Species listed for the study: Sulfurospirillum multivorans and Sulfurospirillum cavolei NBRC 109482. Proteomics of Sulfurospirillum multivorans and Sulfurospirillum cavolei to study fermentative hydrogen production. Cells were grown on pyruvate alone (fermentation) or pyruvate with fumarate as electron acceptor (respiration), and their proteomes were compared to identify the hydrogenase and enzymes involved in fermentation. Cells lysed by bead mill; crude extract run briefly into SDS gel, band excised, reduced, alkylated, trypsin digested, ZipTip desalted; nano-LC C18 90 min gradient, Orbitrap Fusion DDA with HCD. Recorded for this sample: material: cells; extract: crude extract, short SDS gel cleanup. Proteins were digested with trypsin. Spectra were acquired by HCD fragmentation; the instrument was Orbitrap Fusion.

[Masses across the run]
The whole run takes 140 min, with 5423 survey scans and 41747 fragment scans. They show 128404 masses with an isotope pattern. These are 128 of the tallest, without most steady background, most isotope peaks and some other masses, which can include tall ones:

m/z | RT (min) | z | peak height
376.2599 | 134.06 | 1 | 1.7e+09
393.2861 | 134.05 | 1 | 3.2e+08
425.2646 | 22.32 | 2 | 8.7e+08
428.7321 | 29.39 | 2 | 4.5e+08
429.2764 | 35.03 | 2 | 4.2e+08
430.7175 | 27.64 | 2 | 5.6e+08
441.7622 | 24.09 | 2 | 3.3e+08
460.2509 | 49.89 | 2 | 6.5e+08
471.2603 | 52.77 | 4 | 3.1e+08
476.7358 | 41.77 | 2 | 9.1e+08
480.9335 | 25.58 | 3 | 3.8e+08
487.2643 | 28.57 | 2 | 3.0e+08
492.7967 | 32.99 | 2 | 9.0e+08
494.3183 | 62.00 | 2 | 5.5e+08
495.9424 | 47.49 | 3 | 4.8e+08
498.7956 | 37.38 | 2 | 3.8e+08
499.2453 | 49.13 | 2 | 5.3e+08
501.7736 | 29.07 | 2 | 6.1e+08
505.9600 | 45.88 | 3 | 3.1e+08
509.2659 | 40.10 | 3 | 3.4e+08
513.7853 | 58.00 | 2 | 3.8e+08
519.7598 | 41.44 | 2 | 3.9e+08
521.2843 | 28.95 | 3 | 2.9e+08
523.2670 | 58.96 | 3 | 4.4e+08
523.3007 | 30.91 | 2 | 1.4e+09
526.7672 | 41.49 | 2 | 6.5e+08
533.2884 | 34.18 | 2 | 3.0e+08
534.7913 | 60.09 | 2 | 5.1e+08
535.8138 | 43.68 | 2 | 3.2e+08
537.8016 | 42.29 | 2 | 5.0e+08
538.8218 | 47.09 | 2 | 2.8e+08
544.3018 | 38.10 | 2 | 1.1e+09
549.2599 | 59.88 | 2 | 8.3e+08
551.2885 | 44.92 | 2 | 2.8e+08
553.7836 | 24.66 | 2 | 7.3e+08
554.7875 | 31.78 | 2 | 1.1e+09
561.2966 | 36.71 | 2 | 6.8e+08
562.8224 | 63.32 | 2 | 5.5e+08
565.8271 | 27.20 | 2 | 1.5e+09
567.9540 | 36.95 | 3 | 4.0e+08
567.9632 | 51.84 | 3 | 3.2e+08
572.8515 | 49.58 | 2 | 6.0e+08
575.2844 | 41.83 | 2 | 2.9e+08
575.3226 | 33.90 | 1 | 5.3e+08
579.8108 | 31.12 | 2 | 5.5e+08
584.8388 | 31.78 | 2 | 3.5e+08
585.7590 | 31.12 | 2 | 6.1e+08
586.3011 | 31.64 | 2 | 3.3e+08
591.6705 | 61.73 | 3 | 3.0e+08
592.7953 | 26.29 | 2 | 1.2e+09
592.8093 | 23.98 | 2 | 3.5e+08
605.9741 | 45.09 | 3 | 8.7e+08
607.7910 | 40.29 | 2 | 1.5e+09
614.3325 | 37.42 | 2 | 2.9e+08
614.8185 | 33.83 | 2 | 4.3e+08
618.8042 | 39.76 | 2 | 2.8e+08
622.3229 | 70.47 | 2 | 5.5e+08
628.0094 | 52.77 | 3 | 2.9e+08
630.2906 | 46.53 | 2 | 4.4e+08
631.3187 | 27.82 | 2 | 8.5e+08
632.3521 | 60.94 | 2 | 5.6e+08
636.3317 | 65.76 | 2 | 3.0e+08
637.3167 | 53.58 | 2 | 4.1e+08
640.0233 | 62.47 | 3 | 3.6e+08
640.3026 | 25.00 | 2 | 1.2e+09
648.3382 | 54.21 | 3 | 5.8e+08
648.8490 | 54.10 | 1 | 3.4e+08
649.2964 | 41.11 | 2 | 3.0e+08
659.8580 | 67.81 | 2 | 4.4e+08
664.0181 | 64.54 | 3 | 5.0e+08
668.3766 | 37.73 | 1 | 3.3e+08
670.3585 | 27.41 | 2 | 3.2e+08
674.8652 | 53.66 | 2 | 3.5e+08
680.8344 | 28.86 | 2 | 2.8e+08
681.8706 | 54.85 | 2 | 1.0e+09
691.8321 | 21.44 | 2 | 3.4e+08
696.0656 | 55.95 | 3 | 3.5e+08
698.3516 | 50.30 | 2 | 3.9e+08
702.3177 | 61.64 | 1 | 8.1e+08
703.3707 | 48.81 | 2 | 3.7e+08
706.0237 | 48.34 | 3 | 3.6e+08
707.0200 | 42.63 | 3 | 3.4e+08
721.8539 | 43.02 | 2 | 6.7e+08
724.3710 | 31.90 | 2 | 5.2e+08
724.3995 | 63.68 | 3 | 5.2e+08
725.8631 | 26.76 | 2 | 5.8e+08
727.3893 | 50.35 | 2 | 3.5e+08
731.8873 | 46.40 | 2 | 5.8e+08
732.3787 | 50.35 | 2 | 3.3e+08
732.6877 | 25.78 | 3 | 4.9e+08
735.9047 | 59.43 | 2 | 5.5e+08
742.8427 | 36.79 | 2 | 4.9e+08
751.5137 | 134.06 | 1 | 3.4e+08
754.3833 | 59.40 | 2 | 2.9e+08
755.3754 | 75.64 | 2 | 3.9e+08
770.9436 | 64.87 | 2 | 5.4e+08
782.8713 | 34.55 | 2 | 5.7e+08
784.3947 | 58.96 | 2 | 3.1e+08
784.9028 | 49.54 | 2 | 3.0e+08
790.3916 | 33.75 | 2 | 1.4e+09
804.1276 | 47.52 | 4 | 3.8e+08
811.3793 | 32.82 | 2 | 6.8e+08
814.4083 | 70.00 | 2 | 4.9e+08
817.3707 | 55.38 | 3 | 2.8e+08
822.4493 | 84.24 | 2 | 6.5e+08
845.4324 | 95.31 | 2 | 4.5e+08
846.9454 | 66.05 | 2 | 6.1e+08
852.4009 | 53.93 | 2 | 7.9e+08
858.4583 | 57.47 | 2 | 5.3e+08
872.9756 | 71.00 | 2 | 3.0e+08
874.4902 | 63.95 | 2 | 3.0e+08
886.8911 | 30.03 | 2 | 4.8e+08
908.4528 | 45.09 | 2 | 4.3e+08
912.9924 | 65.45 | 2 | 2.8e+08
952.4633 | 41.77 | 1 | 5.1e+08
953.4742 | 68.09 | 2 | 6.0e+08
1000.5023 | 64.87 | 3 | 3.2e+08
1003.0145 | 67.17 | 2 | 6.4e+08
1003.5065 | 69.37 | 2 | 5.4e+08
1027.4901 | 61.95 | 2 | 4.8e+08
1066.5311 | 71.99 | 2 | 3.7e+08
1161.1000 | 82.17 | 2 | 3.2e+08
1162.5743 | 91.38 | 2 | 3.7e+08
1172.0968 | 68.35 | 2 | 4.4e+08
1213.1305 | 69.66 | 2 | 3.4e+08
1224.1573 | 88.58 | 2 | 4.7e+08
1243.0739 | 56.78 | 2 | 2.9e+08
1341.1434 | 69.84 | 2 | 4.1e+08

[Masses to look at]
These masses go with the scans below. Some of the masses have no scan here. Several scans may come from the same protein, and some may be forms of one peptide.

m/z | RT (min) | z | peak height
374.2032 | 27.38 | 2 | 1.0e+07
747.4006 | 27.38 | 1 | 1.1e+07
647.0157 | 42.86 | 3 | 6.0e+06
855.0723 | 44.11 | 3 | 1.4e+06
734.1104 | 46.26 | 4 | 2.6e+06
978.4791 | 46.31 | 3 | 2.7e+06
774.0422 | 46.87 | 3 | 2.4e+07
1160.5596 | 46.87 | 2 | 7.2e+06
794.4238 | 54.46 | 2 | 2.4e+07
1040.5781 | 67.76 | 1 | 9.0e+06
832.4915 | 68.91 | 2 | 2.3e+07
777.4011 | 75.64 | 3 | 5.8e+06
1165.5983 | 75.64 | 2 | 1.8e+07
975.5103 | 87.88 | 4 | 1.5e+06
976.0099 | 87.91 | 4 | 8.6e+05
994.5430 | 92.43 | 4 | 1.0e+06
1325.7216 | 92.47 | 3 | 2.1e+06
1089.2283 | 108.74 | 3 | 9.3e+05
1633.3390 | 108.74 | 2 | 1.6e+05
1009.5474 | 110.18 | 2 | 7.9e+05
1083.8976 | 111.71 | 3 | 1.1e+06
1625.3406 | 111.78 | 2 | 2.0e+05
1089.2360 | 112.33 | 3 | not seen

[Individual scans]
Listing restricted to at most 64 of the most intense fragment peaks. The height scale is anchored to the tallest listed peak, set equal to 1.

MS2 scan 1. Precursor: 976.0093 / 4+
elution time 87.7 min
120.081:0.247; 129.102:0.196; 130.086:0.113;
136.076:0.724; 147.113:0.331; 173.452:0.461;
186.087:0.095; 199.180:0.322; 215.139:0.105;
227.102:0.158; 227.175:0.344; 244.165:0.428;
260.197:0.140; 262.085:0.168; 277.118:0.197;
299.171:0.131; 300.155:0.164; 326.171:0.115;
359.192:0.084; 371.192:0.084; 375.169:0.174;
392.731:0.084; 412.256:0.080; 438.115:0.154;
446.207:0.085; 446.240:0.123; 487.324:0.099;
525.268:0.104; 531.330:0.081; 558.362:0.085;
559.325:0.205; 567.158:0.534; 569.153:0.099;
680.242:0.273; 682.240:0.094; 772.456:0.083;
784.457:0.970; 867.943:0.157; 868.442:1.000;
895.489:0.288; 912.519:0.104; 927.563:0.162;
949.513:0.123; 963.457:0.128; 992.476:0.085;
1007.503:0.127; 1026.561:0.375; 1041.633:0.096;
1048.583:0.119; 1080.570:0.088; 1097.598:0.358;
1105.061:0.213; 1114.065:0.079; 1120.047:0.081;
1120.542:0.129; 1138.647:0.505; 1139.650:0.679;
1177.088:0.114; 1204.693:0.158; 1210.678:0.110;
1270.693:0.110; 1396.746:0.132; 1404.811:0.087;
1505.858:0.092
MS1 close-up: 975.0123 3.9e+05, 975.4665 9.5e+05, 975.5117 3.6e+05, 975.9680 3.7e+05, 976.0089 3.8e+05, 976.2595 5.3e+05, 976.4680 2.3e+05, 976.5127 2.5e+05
Interpreted peaks: 147.113: y1, 260.197: y2, 487.324: y4, 244.165: y4^2, 558.362: y5, 784.457: y7, 392.731: y7^2, 912.519: y8, 1026.561: y9, 1097.598: y10, 1210.678: y11, 1396.746: y13, 227.175: b2, 412.256: b4, 559.325: b5, 1114.065: b20^2, 129.102: y1-H2O, 130.086: y1-NH3, 895.489: y8-NH3, 1080.570: y10-NH3, 1105.061: b20-H2O^2, 199.180: a2, 531.330: a5, 186.087: internal AN, 215.139: internal LT, 227.102: internal PE, 299.171: internal LAN, 300.155: internal LGE, 371.192: internal GELA, 446.240: internal LANF, 525.268: internal PEANI, 120.081: imm(F), 136.076: imm(Y)
First choice: ILANFPENLTAEQKVNDDLTYLGELANQPEANIIK as its M+2 isotope, 0.85

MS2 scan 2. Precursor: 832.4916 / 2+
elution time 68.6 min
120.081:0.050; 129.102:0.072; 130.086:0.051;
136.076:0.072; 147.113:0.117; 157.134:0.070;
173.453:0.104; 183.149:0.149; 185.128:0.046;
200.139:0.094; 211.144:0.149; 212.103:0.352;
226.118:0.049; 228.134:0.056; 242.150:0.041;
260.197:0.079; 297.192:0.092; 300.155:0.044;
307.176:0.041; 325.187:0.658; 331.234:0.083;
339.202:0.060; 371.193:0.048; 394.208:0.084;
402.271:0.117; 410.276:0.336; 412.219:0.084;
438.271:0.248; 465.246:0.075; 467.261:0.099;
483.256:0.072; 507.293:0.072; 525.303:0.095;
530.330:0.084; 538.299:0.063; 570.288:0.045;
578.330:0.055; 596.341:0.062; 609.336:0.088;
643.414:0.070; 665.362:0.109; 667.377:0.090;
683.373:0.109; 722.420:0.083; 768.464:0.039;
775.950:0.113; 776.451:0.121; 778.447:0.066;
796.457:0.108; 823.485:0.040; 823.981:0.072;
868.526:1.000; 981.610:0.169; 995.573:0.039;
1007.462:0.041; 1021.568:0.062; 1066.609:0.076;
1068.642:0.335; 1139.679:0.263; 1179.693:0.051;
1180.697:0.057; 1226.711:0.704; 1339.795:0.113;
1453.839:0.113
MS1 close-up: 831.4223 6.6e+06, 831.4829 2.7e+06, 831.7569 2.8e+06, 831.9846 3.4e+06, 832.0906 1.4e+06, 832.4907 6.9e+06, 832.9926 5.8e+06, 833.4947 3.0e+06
Interpreted peaks: 147.113: y1, 260.197: y2, 331.234: y3, 402.271: y4, 530.330: y5, 643.414: y6, 868.526: y8, 981.610: y9, 1068.642: y10, 1139.679: y11, 1226.711: y12, 1339.795: y13, 1453.839: y14, 775.950: y15^2, 211.144: b2, 325.187: b3, 438.271: b4, 525.303: b5, 596.341: b6, 683.373: b7, 796.457: b8, 1021.568: b10, 129.102: y1-H2O, 130.086: y1-NH3, 307.176: b3-H2O, 507.293: b5-H2O, 578.330: b6-H2O, 665.362: b7-H2O, 778.447: b8-H2O, 183.149: a2, 297.192: a3, 410.276: a4, 768.464: a8, 823.485: precursor-H2O^2, 823.981: precursor-NH3^2, 157.134: internal AI-CO, 185.128: internal AI, 200.139: internal NI-CO, 212.103: internal PN, 226.118: internal PQ, 228.134: internal NI, 242.150: internal QL, 339.202: internal LPQ, 412.219: internal PNIS, 467.261: internal PQLQ, 483.256: internal PNISA, 538.299: internal PQLQA, 570.288: internal PNISAS, 609.336: internal PQLQAA, 776.451: y15^2+i
First choice: LPNISASLPQLQAAIK, 0.99

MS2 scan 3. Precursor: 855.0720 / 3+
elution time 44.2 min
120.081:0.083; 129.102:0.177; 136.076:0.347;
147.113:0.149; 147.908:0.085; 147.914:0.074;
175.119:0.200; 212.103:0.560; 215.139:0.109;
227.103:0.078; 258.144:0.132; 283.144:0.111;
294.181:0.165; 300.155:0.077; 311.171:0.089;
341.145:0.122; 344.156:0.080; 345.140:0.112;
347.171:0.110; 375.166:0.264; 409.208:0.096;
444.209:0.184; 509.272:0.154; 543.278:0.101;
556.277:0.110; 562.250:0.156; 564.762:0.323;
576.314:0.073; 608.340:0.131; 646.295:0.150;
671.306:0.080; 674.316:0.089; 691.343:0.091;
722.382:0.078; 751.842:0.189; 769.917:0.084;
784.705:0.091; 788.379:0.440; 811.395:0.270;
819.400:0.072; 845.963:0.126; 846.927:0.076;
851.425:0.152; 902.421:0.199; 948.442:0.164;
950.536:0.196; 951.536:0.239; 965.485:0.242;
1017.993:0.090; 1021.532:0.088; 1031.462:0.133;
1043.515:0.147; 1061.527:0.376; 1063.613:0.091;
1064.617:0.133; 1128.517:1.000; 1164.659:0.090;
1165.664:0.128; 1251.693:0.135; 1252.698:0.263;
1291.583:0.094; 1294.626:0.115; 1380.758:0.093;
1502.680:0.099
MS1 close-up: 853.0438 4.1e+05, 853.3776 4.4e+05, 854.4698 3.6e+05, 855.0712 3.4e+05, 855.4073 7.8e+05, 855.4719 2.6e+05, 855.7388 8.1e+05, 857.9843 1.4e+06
Interpreted peaks: 147.113: y1, 788.379: y7, 902.421: y8, 1031.462: y9, 1128.517: y10, 564.762: y10^2, 1291.583: y11, 646.295: y11^2, 1502.680: y13, 751.842: y13^2, 948.442: b8, 1061.527: b9, 129.102: y1-H2O, 258.144: y2-H2O, 1043.515: b9-H2O, 215.139: a2, 341.145: internal PEN, 345.140: internal TNE, 375.166: internal PNY, 136.076: imm(Y)
First choice: ELQDKGYNIPNYPENPTNEAEK, 0.90

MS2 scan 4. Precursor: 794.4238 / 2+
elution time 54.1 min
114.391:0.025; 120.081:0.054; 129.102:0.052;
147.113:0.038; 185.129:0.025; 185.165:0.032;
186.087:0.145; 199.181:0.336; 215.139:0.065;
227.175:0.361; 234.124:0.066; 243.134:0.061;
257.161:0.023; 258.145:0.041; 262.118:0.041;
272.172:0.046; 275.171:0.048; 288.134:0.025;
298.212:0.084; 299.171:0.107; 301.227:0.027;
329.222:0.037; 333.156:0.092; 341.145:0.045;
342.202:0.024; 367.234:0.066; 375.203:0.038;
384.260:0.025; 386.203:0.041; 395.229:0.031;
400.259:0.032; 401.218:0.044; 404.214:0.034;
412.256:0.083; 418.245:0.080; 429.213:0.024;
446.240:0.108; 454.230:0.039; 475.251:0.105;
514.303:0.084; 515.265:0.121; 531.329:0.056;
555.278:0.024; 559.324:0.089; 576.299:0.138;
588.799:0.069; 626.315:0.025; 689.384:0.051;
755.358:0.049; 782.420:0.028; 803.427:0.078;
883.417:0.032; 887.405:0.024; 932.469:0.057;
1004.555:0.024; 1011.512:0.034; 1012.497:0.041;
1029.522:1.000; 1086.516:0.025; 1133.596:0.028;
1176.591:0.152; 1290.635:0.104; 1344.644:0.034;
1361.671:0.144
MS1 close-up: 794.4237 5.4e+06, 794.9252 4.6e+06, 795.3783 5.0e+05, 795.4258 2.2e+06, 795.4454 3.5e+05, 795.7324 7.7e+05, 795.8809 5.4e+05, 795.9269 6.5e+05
Interpreted peaks: 147.113: y1, 275.171: y2, 404.214: y3, 475.251: y4, 576.299: y5, 689.384: y6, 803.427: y7, 932.469: y8, 1029.522: y9, 515.265: y9^2, 1176.591: y10, 588.799: y10^2, 1290.635: y11, 1361.671: y12, 227.175: b2, 298.212: b3, 412.256: b4, 559.324: b5, 129.102: y1-H2O, 257.161: y2-H2O, 258.145: y2-NH3, 386.203: y3-H2O, 1011.512: y9-H2O, 1012.497: y9-NH3, 1344.644: y12-NH3, 395.229: b4-NH3, 199.181: a2, 384.260: a4, 531.329: a5, 185.129: internal LA, 186.087: internal AN, 215.139: internal LT, 234.124: internal NF-CO, 262.118: internal NF, 299.171: internal LAN, 333.156: internal ANF, 341.145: internal PEN, 446.240: internal LANF, 454.230: internal PENL, 555.278: internal PENLT, 626.315: internal PENLTA, 120.081: imm(F)
First choice: ILANFPENLTAEQK, 0.99

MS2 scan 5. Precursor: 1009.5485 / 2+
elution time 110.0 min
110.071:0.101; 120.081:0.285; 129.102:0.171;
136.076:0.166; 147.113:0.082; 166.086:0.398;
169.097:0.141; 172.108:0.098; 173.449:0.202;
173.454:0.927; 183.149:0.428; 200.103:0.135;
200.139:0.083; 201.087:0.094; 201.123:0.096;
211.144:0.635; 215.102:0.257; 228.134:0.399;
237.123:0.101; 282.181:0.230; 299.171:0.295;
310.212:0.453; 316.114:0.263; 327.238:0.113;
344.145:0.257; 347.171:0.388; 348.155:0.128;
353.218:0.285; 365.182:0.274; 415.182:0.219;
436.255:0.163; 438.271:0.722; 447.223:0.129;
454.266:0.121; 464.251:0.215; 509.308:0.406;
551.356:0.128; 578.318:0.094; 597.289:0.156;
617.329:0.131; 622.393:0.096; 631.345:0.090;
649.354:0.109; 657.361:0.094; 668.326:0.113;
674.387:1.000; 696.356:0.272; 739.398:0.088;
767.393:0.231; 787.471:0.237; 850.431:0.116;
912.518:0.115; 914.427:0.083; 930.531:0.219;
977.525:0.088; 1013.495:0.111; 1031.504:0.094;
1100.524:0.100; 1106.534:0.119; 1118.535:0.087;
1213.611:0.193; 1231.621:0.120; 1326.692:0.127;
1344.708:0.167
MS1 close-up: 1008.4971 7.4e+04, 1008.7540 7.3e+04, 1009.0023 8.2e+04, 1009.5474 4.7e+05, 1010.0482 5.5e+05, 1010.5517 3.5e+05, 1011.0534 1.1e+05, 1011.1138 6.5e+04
Interpreted peaks: 166.086: y1, 237.123: y2, 365.182: y3, 464.251: y4, 674.387: y6, 787.471: y7, 215.102: b2, 344.145: b3, 415.182: b4, 696.356: b7, 767.393: b8, 1031.504: b10, 1118.535: b11, 1231.621: b12, 1344.708: b13, 347.171: y3-H2O, 348.155: y3-NH3, 447.223: y4-NH3, 657.361: y6-NH3, 850.431: b9-H2O, 1013.495: b10-H2O, 1100.524: b11-H2O, 1213.611: b12-H2O, 1326.692: b13-H2O, 739.398: a8, 282.181: internal PAL, 299.171: internal VQA, 310.212: internal PIV, 316.114: internal DEA, 353.218: internal APAL, 438.271: internal PIVQ, 454.266: internal PALAT, 509.308: internal PIVQA, 617.329: internal PALATY, 120.081: imm(F), 136.076: imm(Y)
First choice: VDEAPALATYSLLPIVQAF, 0.99

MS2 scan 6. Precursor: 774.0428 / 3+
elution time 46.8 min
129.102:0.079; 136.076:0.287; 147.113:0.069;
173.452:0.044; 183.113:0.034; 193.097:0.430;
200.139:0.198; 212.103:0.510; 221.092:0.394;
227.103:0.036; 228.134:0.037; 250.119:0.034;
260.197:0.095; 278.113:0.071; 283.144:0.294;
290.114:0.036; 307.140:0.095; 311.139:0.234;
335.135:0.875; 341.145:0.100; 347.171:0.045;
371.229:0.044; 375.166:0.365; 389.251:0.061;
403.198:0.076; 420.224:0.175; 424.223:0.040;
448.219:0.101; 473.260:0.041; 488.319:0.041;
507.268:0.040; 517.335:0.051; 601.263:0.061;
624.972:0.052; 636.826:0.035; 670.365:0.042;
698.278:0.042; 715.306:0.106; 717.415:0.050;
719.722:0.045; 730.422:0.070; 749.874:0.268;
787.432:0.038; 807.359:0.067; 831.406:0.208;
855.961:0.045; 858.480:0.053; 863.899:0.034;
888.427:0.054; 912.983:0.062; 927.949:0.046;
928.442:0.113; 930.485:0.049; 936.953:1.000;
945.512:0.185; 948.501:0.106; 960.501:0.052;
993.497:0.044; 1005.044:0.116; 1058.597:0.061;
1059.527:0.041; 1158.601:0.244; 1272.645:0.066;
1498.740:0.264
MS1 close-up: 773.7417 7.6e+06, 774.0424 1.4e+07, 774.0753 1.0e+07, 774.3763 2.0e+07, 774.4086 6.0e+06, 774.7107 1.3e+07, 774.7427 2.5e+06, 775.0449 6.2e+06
Interpreted peaks: 147.113: y1, 260.197: y2, 517.335: y4, 717.415: y6, 960.501: y8, 1158.601: y10, 1272.645: y11, 636.826: y11^2, 1498.740: y13, 749.874: y13^2, 831.406: y14^2, 888.427: y15^2, 936.953: y16^2, 993.497: y17^2, 221.092: b2, 335.135: b3, 448.219: b4, 129.102: y1-H2O, 371.229: y3-H2O, 927.949: y16-H2O^2, 928.442: y16-NH3^2, 193.097: a2, 307.140: a3, 420.224: a4, 200.139: internal NI-CO, 212.103: internal PN, 227.103: internal PE, 228.134: internal NI, 250.119: internal YN-CO, 278.113: internal YN, 341.145: internal PEN, 375.166: internal PNY, 601.263: internal PNYPE, 715.306: internal PNYPEN, 136.076: imm(Y)
First choice: GYNIPNYPENPTNEAEKEIK, 0.99
Likely also present: YFIANHAIETTLSQNQVNKK (3+), giving 311.139: b2, 389.251: y3, 424.223: b3, 488.319: y4, 730.422: y6, 858.480: y7, 930.485: b8, 945.512: y8, 1058.597: y9, 1059.527: b9

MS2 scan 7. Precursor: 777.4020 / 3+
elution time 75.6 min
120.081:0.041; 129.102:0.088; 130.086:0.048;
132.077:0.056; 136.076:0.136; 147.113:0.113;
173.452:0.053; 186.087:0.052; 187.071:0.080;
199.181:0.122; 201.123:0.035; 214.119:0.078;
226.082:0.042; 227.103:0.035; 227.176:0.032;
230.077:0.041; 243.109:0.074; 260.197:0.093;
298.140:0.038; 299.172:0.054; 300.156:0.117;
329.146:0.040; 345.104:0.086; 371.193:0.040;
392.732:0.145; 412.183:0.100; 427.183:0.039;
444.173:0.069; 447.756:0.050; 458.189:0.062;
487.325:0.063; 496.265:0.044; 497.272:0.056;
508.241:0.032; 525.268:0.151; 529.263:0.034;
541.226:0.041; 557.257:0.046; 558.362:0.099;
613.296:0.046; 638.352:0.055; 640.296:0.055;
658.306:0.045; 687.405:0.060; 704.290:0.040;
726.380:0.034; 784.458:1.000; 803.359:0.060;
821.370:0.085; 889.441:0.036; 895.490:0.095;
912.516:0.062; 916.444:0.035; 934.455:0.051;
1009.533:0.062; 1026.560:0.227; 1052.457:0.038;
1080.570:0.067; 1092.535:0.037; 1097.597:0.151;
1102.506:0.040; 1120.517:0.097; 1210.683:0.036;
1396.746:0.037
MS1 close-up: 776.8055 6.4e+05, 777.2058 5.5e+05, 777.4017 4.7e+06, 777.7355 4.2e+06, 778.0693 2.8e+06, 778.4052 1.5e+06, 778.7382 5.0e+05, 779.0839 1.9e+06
Interpreted peaks: 147.113: y1, 260.197: y2, 487.325: y4, 558.362: y5, 687.405: y6, 784.458: y7, 392.732: y7^2, 912.516: y8, 1026.560: y9, 1097.597: y10, 1210.683: y11, 1396.746: y13, 214.119: b2, 329.146: b3, 444.173: b4, 557.257: b5, 658.306: b6, 821.370: b7, 934.455: b8, 1120.517: b10, 129.102: y1-H2O, 130.086: y1-NH3, 895.490: y8-NH3, 447.756: y8-H2O^2, 1009.533: y9-NH3, 1080.570: y10-NH3, 640.296: b6-H2O, 803.359: b7-H2O, 916.444: b8-H2O, 1102.506: b10-H2O, 529.263: a5, 186.087: internal AN, 187.071: internal GE, 199.181: internal II-CO, 227.103: internal PE, 227.176: internal II, 230.077: internal ND, 243.109: internal NQ, 298.140: internal PEA, 299.172: internal LAN, 300.156: internal LGE, 345.104: internal NDD, 371.193: internal GELA, 412.183: internal PEAN, 458.189: internal NDDL, 525.268: internal PEANI, 638.352: internal PEANII, 136.076: imm(Y)
First choice: VNDDLTYLGELANQPEANIIK, 0.99

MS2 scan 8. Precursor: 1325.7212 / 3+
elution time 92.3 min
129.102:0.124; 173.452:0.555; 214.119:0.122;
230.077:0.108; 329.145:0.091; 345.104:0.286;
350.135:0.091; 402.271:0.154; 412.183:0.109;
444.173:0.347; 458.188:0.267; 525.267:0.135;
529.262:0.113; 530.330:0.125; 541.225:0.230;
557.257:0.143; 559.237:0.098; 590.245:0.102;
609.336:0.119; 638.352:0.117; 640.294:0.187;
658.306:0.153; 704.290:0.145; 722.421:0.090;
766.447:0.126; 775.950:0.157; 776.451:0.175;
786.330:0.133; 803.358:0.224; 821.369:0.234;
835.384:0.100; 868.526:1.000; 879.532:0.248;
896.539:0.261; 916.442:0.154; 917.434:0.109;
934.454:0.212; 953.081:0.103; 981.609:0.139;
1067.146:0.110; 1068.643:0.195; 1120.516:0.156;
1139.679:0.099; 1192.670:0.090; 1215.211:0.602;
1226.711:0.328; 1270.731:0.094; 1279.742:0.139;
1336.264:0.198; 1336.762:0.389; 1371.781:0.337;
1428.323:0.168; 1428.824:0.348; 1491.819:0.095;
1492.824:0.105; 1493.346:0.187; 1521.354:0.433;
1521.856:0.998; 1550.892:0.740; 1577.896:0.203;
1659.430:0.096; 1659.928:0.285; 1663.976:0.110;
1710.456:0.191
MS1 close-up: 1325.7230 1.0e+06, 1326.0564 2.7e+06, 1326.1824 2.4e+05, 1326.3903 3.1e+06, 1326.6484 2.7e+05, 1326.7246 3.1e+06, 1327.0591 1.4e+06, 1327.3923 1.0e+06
Relative to scan 7, the neutral mass is about 1644.96 Da heavier. The peaks in common include scan 7's b2, b3, b4, b5, b6, b7, b8 and b10. Moved by the same mass, divided by the ion's charge: that scan's y7^2 to 1215.211 (y23^2 here).
Interpreted peaks: 402.271: y4, 530.330: y5, 868.526: y8, 981.609: y9, 1068.643: y10, 1139.679: y11, 1226.711: y12, 1550.892: y15, 775.950: y15^2, 1663.976: y16, 896.539: y17^2, 953.081: y18^2, 1215.211: y23^2, 1336.264: y25^2, 1371.781: y26^2, 1428.323: y27^2, 1521.354: y29^2, 1577.896: y30^2, 1659.430: y31^2, 214.119: b2, 329.145: b3, 444.173: b4, 557.257: b5, 658.306: b6, 821.369: b7, 934.454: b8, 1120.516: b10, 129.102: y1-H2O, 1270.731: y24-NH3^2, 640.294: b6-H2O, 803.358: b7-H2O, 916.442: b8-H2O, 917.434: b8-NH3, 529.262: a5, 230.077: internal ND, 345.104: internal NDD, 412.183: internal PEAN, 458.188: internal NDDL, 525.267: internal PEANI, 609.336: internal PQLQAA, 638.352: internal PEANII, 776.451: y15^2+i, 1336.762: y25^2+i, 1428.824: y27^2+i, 1521.856: y29^2+i, 1659.928: y31^2+i
First choice: VNDDLTYLGELANQPEANIIKLPNISASLPQLQAAIK, 0.99

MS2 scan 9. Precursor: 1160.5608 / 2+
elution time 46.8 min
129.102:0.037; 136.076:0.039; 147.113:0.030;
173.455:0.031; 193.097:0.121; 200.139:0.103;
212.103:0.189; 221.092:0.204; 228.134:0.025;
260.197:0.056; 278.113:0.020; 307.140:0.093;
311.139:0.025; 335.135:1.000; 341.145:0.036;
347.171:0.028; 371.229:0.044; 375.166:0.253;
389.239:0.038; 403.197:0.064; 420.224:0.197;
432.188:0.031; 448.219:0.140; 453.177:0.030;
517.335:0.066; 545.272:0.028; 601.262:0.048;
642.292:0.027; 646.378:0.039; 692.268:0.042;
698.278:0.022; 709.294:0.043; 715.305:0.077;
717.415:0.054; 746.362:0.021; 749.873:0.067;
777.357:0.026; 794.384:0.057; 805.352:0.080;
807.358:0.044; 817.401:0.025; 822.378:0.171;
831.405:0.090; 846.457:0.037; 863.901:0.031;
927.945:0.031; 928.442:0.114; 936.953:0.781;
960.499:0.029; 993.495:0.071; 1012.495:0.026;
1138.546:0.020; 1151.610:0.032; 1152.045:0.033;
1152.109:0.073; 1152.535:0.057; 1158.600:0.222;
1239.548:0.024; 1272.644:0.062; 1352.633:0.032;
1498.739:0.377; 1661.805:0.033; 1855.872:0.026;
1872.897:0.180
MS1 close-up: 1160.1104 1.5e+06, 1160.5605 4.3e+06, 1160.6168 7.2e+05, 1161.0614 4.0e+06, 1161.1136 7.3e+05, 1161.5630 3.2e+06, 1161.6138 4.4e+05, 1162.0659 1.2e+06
The same neutral mass as scan 6, in a different charge state and at about the same time. The peaks in common include scan 6's y8, y10, y11, y13, y13^2, y14^2, y16^2 and y17^2.
Interpreted peaks: 147.113: y1, 260.197: y2, 389.239: y3, 517.335: y4, 646.378: y5, 717.415: y6, 846.457: y7, 960.499: y8, 1158.600: y10, 1272.644: y11, 1498.739: y13, 749.873: y13^2, 1661.805: y14, 831.405: y14^2, 1872.897: y16, 936.953: y16^2, 993.495: y17^2, 221.092: b2, 335.135: b3, 448.219: b4, 545.272: b5, 822.378: b7, 129.102: y1-H2O, 371.229: y3-H2O, 1855.872: y16-NH3, 927.945: y16-H2O^2, 928.442: y16-NH3^2, 642.292: b6-NH3, 805.352: b7-NH3, 193.097: a2, 307.140: a3, 420.224: a4, 794.384: a7, 1152.045: precursor-NH3^2, 200.139: internal NI-CO, 212.103: internal PN, 228.134: internal NI, 278.113: internal YN, 341.145: internal PEN, 375.166: internal PNY, 601.262: internal PNYPE, 715.305: internal PNYPEN, 136.076: imm(Y)
First choice: GYNIPNYPENPTNEAEKEIK, 0.99

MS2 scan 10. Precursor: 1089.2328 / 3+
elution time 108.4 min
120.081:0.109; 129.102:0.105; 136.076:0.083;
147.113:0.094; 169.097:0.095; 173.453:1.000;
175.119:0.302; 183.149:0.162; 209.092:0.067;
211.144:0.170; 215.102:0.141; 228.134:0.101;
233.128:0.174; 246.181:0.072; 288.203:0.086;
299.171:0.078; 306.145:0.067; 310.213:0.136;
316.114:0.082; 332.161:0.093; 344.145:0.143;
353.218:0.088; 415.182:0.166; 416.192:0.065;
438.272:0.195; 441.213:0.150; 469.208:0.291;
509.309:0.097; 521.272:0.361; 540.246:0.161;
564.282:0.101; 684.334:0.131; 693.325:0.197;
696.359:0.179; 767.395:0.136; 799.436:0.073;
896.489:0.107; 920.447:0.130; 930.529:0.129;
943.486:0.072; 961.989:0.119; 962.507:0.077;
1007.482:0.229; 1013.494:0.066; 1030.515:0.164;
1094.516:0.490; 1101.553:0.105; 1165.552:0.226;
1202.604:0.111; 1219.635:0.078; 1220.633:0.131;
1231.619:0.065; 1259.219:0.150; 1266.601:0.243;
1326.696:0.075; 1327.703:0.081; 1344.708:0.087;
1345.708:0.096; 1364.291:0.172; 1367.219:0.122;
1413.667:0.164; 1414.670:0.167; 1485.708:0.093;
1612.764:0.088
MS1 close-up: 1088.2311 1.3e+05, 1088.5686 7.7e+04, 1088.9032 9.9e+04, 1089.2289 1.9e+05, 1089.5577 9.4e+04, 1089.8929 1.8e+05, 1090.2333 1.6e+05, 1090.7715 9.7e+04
Against scan 5, the neutral mass is about 1247.59 Da heavier. Shared peaks include that scan's b2, b3, b4, b7, b8, b12 and b13. Shifted by that mass: that scan's y1 to 1413.667 (y12 here), y3 to 1612.764 (y14 here).
Interpreted peaks: 175.119: y1, 288.203: y2, 564.282: y4, 693.325: y5, 920.447: y7, 1007.482: y8, 1094.516: y9, 1165.552: y10, 1266.601: y11, 1413.667: y12, 1612.764: y14, 215.102: b2, 344.145: b3, 415.182: b4, 696.359: b7, 767.395: b8, 1231.619: b12, 1344.708: b13, 943.486: y8-CH4SO, 1030.515: y9-CH4SO, 1101.553: y10-CH4SO, 1202.604: y11-CH4SO, 1013.494: b10-H2O, 1326.696: b13-H2O, 299.171: internal VQA, 310.213: internal PIV, 316.114: internal DEA, 353.218: internal APAL, 438.272: internal PIVQ, 509.309: internal PIVQA, 120.081: imm(F), 136.076: imm(Y), 1327.703: b13-H2O+i, 1345.708: b13+i, 1414.670: y12+i
First choice: VDEAPALATYSLLPIVQAFTASSNIEM[Oxidation]EIR, 0.99

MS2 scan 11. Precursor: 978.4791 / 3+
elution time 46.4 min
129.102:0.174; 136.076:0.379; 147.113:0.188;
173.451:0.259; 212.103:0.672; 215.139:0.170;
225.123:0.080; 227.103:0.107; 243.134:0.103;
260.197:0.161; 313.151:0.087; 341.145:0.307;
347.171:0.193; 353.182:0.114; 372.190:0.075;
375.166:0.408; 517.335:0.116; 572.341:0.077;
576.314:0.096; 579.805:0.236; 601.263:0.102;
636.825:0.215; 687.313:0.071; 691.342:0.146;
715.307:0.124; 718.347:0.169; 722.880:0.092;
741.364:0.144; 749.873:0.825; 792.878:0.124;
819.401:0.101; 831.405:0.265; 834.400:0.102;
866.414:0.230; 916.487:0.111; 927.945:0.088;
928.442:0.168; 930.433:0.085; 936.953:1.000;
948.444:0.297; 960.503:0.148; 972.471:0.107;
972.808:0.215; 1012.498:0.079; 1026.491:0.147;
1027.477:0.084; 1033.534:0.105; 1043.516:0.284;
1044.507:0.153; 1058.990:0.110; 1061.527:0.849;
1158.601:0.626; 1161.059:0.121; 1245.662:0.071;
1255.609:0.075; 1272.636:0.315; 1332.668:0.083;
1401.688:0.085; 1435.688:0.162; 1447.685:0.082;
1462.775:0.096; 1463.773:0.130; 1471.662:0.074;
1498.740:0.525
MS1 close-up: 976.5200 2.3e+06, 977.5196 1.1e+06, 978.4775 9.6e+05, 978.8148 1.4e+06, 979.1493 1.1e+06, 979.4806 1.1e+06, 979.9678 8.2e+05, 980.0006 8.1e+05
Against scan 3, the neutral mass is about 370.22 Da heavier. The peaks in common include scan 3's b8, b9 and y1. Shifted by that mass, divided by the ion's charge: that scan's y9 to 1401.688 (y12 here), y10 to 1498.740 (y13 here), y10^2 to 749.873 (y13^2 here).
Interpreted peaks: 147.113: y1, 260.197: y2, 517.335: y4, 960.503: y8, 1401.688: y12, 1498.740: y13, 749.873: y13^2, 243.134: b2, 834.400: b7, 948.444: b8, 1061.527: b9, 1272.636: b11, 1435.688: b12, 718.347: b12^2, 936.953: b16^2, 129.102: y1-H2O, 741.364: y13-NH3^2, 225.123: b2-H2O, 353.182: b3-H2O, 930.433: b8-H2O, 1043.516: b9-H2O, 1255.609: b11-NH3, 927.945: b16-H2O^2, 215.139: a2, 1033.534: a9, 972.471: precursor-H2O^3, 972.808: precursor-NH3^3, 212.103: internal PN, 227.103: internal PE, 313.151: internal NPT, 341.145: internal PEN, 372.190: internal QDK, 375.166: internal PNY, 601.263: internal PNYPE, 715.307: internal PNYPEN, 136.076: imm(Y), 928.442: b16-H2O^2+i
First choice: ELQDKGYNIPNYPENPTNEAEKEIK, 0.99

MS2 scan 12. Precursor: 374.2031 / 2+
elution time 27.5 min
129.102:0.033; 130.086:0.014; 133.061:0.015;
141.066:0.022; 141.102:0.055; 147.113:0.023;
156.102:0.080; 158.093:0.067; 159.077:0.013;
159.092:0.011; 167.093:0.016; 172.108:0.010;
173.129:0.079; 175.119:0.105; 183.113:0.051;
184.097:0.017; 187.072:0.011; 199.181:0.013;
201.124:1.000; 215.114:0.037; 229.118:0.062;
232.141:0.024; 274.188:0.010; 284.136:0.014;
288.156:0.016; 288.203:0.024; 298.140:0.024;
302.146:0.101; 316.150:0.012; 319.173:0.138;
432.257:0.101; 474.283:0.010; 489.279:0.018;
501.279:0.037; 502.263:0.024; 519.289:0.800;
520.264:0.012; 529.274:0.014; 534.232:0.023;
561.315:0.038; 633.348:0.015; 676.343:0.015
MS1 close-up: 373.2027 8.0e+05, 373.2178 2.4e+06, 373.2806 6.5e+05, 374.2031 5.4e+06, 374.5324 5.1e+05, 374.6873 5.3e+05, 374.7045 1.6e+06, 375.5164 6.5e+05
Interpreted peaks: 175.119: y1, 232.141: y2, 319.173: y3, 432.257: y4, 519.289: y5, 229.118: b2, 316.150: b3, 158.093: y1-NH3, 215.114: y2-NH3, 302.146: y3-NH3, 501.279: y5-H2O, 502.263: y5-NH3, 298.140: b3-H2O, 201.124: a2, 288.156: a3
First choice: DISLSGR, 0.99

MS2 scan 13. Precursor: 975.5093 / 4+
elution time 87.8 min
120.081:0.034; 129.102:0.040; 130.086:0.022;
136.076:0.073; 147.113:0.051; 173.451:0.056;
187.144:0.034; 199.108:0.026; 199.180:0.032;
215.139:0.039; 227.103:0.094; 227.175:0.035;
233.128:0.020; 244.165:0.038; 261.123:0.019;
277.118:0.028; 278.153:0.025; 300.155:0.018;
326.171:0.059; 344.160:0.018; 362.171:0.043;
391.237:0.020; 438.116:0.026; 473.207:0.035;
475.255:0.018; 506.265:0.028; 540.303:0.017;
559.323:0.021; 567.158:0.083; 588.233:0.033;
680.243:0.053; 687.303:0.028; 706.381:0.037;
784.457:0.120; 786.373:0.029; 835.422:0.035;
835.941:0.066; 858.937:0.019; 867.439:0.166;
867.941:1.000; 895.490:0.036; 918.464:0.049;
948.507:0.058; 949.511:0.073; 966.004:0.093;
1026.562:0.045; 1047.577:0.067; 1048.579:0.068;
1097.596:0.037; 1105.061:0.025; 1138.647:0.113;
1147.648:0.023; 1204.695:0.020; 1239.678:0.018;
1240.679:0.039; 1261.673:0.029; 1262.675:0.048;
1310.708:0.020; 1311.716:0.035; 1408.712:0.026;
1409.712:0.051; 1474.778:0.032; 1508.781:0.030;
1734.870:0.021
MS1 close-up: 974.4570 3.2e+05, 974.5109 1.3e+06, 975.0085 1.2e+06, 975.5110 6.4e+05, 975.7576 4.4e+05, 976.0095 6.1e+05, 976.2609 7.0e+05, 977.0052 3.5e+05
Compared with scan 7, the neutral mass is about 1568.82 Da heavier. The peaks in common include scan 7's y1, y7, y9 and y10.
Interpreted peaks: 147.113: y1, 187.144: y3^2, 244.165: y4^2, 784.457: y7, 1026.562: y9, 1097.596: y10, 227.175: b2, 559.323: b5, 129.102: y1-H2O, 130.086: y1-NH3, 895.490: y8-NH3, 1105.061: b20-H2O^2, 199.180: a2, 120.081: imm(F), 136.076: imm(Y)
First choice: ILANFPENLTAEQKVNDDLTYLGELANQPEANIIK, 0.60

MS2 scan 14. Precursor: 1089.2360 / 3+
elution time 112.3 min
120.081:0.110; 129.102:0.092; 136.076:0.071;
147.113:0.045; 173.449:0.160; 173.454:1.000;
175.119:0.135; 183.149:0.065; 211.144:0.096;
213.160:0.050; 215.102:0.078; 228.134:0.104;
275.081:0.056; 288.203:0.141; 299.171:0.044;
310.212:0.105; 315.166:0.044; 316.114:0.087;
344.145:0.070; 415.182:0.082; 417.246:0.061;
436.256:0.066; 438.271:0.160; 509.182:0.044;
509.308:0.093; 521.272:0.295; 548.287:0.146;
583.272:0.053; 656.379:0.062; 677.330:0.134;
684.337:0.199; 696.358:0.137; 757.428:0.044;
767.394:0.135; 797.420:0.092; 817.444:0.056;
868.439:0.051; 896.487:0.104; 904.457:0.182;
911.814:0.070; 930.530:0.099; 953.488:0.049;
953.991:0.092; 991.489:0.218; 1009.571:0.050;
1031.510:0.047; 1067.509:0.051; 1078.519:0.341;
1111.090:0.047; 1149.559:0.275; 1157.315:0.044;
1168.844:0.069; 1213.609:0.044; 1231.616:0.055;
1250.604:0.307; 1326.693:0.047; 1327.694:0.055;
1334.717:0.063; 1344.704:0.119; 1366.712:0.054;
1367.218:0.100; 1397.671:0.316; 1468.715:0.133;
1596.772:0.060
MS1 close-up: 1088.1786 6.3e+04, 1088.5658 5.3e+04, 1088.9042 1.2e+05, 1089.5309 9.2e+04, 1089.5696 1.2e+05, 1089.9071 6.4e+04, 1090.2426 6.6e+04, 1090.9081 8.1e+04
Same precursor as scan 10, but 4 min later. A modification may sit on another residue here, which would move the fragments between the two sites. Recurring here: scan 10's b3, b4, b7, b8, b12, b13, y1 and y2.
Interpreted peaks: 175.119: y1, 288.203: y2, 417.246: y3, 548.287: y4, 677.330: y5, 904.457: y7, 991.489: y8, 1078.519: y9, 1149.559: y10, 1250.604: y11, 1397.671: y12, 1468.715: y13, 1596.772: y14, 215.102: b2, 344.145: b3, 415.182: b4, 583.272: b6, 696.358: b7, 767.394: b8, 868.439: b9, 1031.510: b10, 1231.616: b12, 1344.704: b13, 1213.609: b12-H2O, 1326.693: b13-H2O, 213.160: internal IV, 228.134: internal VQ, 299.171: internal VQA, 315.166: internal SNI, 316.114: internal DEA, 120.081: imm(F), 136.076: imm(Y), 1327.694: b13-H2O+i
First choice: VDEAPALATYSLLP[Oxidation]IVQAFTASSNIEMEIR, 0.90

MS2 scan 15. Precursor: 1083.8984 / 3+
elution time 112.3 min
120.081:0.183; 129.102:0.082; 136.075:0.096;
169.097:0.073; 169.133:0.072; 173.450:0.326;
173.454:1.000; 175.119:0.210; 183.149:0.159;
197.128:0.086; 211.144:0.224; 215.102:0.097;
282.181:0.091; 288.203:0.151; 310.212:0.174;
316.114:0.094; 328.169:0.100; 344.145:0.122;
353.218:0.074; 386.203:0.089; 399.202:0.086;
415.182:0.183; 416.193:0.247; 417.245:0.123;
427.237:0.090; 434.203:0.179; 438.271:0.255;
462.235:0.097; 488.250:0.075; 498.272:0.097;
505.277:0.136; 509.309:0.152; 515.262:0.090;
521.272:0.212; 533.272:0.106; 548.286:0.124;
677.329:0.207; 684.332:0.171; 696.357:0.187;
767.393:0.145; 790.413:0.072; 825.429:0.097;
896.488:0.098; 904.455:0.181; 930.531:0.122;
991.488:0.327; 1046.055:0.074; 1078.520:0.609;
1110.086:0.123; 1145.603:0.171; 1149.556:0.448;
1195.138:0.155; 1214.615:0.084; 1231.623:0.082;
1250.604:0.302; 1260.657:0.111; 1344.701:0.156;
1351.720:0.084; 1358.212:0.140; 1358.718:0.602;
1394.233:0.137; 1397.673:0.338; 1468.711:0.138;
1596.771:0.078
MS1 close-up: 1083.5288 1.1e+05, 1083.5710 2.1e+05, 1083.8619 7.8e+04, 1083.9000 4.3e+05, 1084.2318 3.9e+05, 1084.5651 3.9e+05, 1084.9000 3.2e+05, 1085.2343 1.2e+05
Against scan 10, the neutral mass is about 16.00 Da lighter. The peaks in common include that scan's b3, b4, b7, b8, b12, b13, y1 and y2. Shifted by that mass: that scan's y4 to 548.286, y5 to 677.329, y7 to 904.455, y8 to 991.488, y9 to 1078.520.
Interpreted peaks: 175.119: y1, 288.203: y2, 417.245: y3, 548.286: y4, 677.329: y5, 790.413: y6, 904.455: y7, 991.488: y8, 1078.520: y9, 1149.556: y10, 1250.604: y11, 1397.673: y12, 1468.711: y13, 1596.771: y14, 1110.086: y20^2, 215.102: b2, 344.145: b3, 415.182: b4, 696.357: b7, 767.393: b8, 1231.623: b12, 1344.701: b13, 169.097: internal AP, 183.149: internal LP-CO, 211.144: internal LP, 282.181: internal PAL, 310.212: internal PIV, 316.114: internal DEA, 353.218: internal APAL, 438.271: internal PIVQ, 509.309: internal PIVQA, 120.081: imm(F), 136.075: imm(Y)
First choice: VDEAPALATYSLLPIVQAFTASSNIEMEIR, 0.99

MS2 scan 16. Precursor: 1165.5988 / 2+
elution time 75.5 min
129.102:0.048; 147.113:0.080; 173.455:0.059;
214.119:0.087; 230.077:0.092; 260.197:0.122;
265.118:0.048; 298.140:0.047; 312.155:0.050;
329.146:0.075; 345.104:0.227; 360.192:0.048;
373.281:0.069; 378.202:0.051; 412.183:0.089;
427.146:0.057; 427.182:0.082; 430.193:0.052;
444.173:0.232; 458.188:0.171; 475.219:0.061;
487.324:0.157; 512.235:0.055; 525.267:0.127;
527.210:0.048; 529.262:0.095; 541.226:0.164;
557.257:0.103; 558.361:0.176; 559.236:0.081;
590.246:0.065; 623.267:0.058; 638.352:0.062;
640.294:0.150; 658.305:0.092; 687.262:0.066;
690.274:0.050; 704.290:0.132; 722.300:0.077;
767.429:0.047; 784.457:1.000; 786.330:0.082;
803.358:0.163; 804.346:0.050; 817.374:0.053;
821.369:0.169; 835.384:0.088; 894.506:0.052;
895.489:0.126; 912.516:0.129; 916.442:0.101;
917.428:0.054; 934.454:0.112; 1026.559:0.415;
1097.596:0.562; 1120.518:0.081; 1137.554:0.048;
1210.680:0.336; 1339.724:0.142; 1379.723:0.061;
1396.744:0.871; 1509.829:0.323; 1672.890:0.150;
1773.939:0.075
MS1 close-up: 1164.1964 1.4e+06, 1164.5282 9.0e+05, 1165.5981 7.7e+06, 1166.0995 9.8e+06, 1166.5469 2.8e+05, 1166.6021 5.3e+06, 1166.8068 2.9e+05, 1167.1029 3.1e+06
Same neutral mass as scan 7, in a different charge state and at about the same time. Recurring here: that scan's y4, y5, y7, y8, y9, y10, y11 and y13.
Interpreted peaks: 147.113: y1, 260.197: y2, 373.281: y3, 487.324: y4, 558.361: y5, 784.457: y7, 912.516: y8, 1026.559: y9, 1097.596: y10, 1210.680: y11, 1339.724: y12, 1396.744: y13, 1509.829: y14, 1672.890: y15, 1773.939: y16, 214.119: b2, 329.146: b3, 444.173: b4, 557.257: b5, 658.305: b6, 821.369: b7, 934.454: b8, 1120.518: b10, 129.102: y1-H2O, 767.429: y7-NH3, 894.506: y8-H2O, 895.489: y8-NH3, 1379.723: y13-NH3, 427.146: b4-NH3, 640.294: b6-H2O, 803.358: b7-H2O, 804.346: b7-NH3, 916.442: b8-H2O, 917.428: b8-NH3, 529.262: a5, 230.077: internal ND, 265.118: internal TY, 298.140: internal PEA, 345.104: internal NDD, 360.192: internal LTY-H2O, 378.202: internal LTY, 412.183: internal PEAN, 458.188: internal NDDL, 525.267: internal PEANI, 638.352: internal PEANII
First choice: VNDDLTYLGELANQPEANIIK, 0.99

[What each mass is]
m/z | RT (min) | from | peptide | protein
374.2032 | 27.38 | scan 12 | DISLSGR | icd
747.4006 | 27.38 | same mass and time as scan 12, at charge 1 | DISLSGR | icd
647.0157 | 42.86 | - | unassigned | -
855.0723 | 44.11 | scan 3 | ELQDKGYNIPNYPENPTNEAEK | icd
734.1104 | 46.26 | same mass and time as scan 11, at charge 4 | ELQDKGYNIPNYPENPTNEAEKEIK | icd
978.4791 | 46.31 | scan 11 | ELQDKGYNIPNYPENPTNEAEKEIK | icd
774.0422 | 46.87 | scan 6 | GYNIPNYPENPTNEAEKEIK | icd
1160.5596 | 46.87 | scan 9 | GYNIPNYPENPTNEAEKEIK | icd
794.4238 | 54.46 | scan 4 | ILANFPENLTAEQK | icd
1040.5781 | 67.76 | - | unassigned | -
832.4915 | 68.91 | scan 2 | LPNISASLPQLQAAIK | icd
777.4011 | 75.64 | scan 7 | VNDDLTYLGELANQPEANIIK | icd
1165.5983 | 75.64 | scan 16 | VNDDLTYLGELANQPEANIIK | icd
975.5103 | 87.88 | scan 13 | ILANFPENLTAEQKVNDDLTYLGELANQPEANIIK (uncertain) | icd, if the peptide is right
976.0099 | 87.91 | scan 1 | ILANFPENLTAEQKVNDDLTYLGELANQPEANIIK as its M+2 isotope | icd
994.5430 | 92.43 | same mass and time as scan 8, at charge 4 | VNDDLTYLGELANQPEANIIKLPNISASLPQLQAAIK | icd
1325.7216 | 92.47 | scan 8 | VNDDLTYLGELANQPEANIIKLPNISASLPQLQAAIK | icd
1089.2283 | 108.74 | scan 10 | VDEAPALATYSLLPIVQAFTASSNIEM[Oxidation]EIR | icd
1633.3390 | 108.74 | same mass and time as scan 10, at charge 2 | VDEAPALATYSLLPIVQAFTASSNIEM[Oxidation]EIR | icd
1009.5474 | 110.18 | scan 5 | VDEAPALATYSLLPIVQAF | icd
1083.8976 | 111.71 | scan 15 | VDEAPALATYSLLPIVQAFTASSNIEMEIR | icd
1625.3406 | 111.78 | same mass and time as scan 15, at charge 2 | VDEAPALATYSLLPIVQAFTASSNIEMEIR | icd
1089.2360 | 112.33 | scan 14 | VDEAPALATYSLLP[Oxidation]IVQAFTASSNIEMEIR | icd

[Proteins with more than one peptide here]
- Scans 1, 2, 3, 4, 5, 6, 7, 8, 9, 10, 11, 12, 14, 15 and 16: 11 peptides of Isocitrate dehydrogenase [NADP] (icd, A0AA86ANI6). These scans cover residues 13-125 of its 745 residues. Scan 13 may belong here too.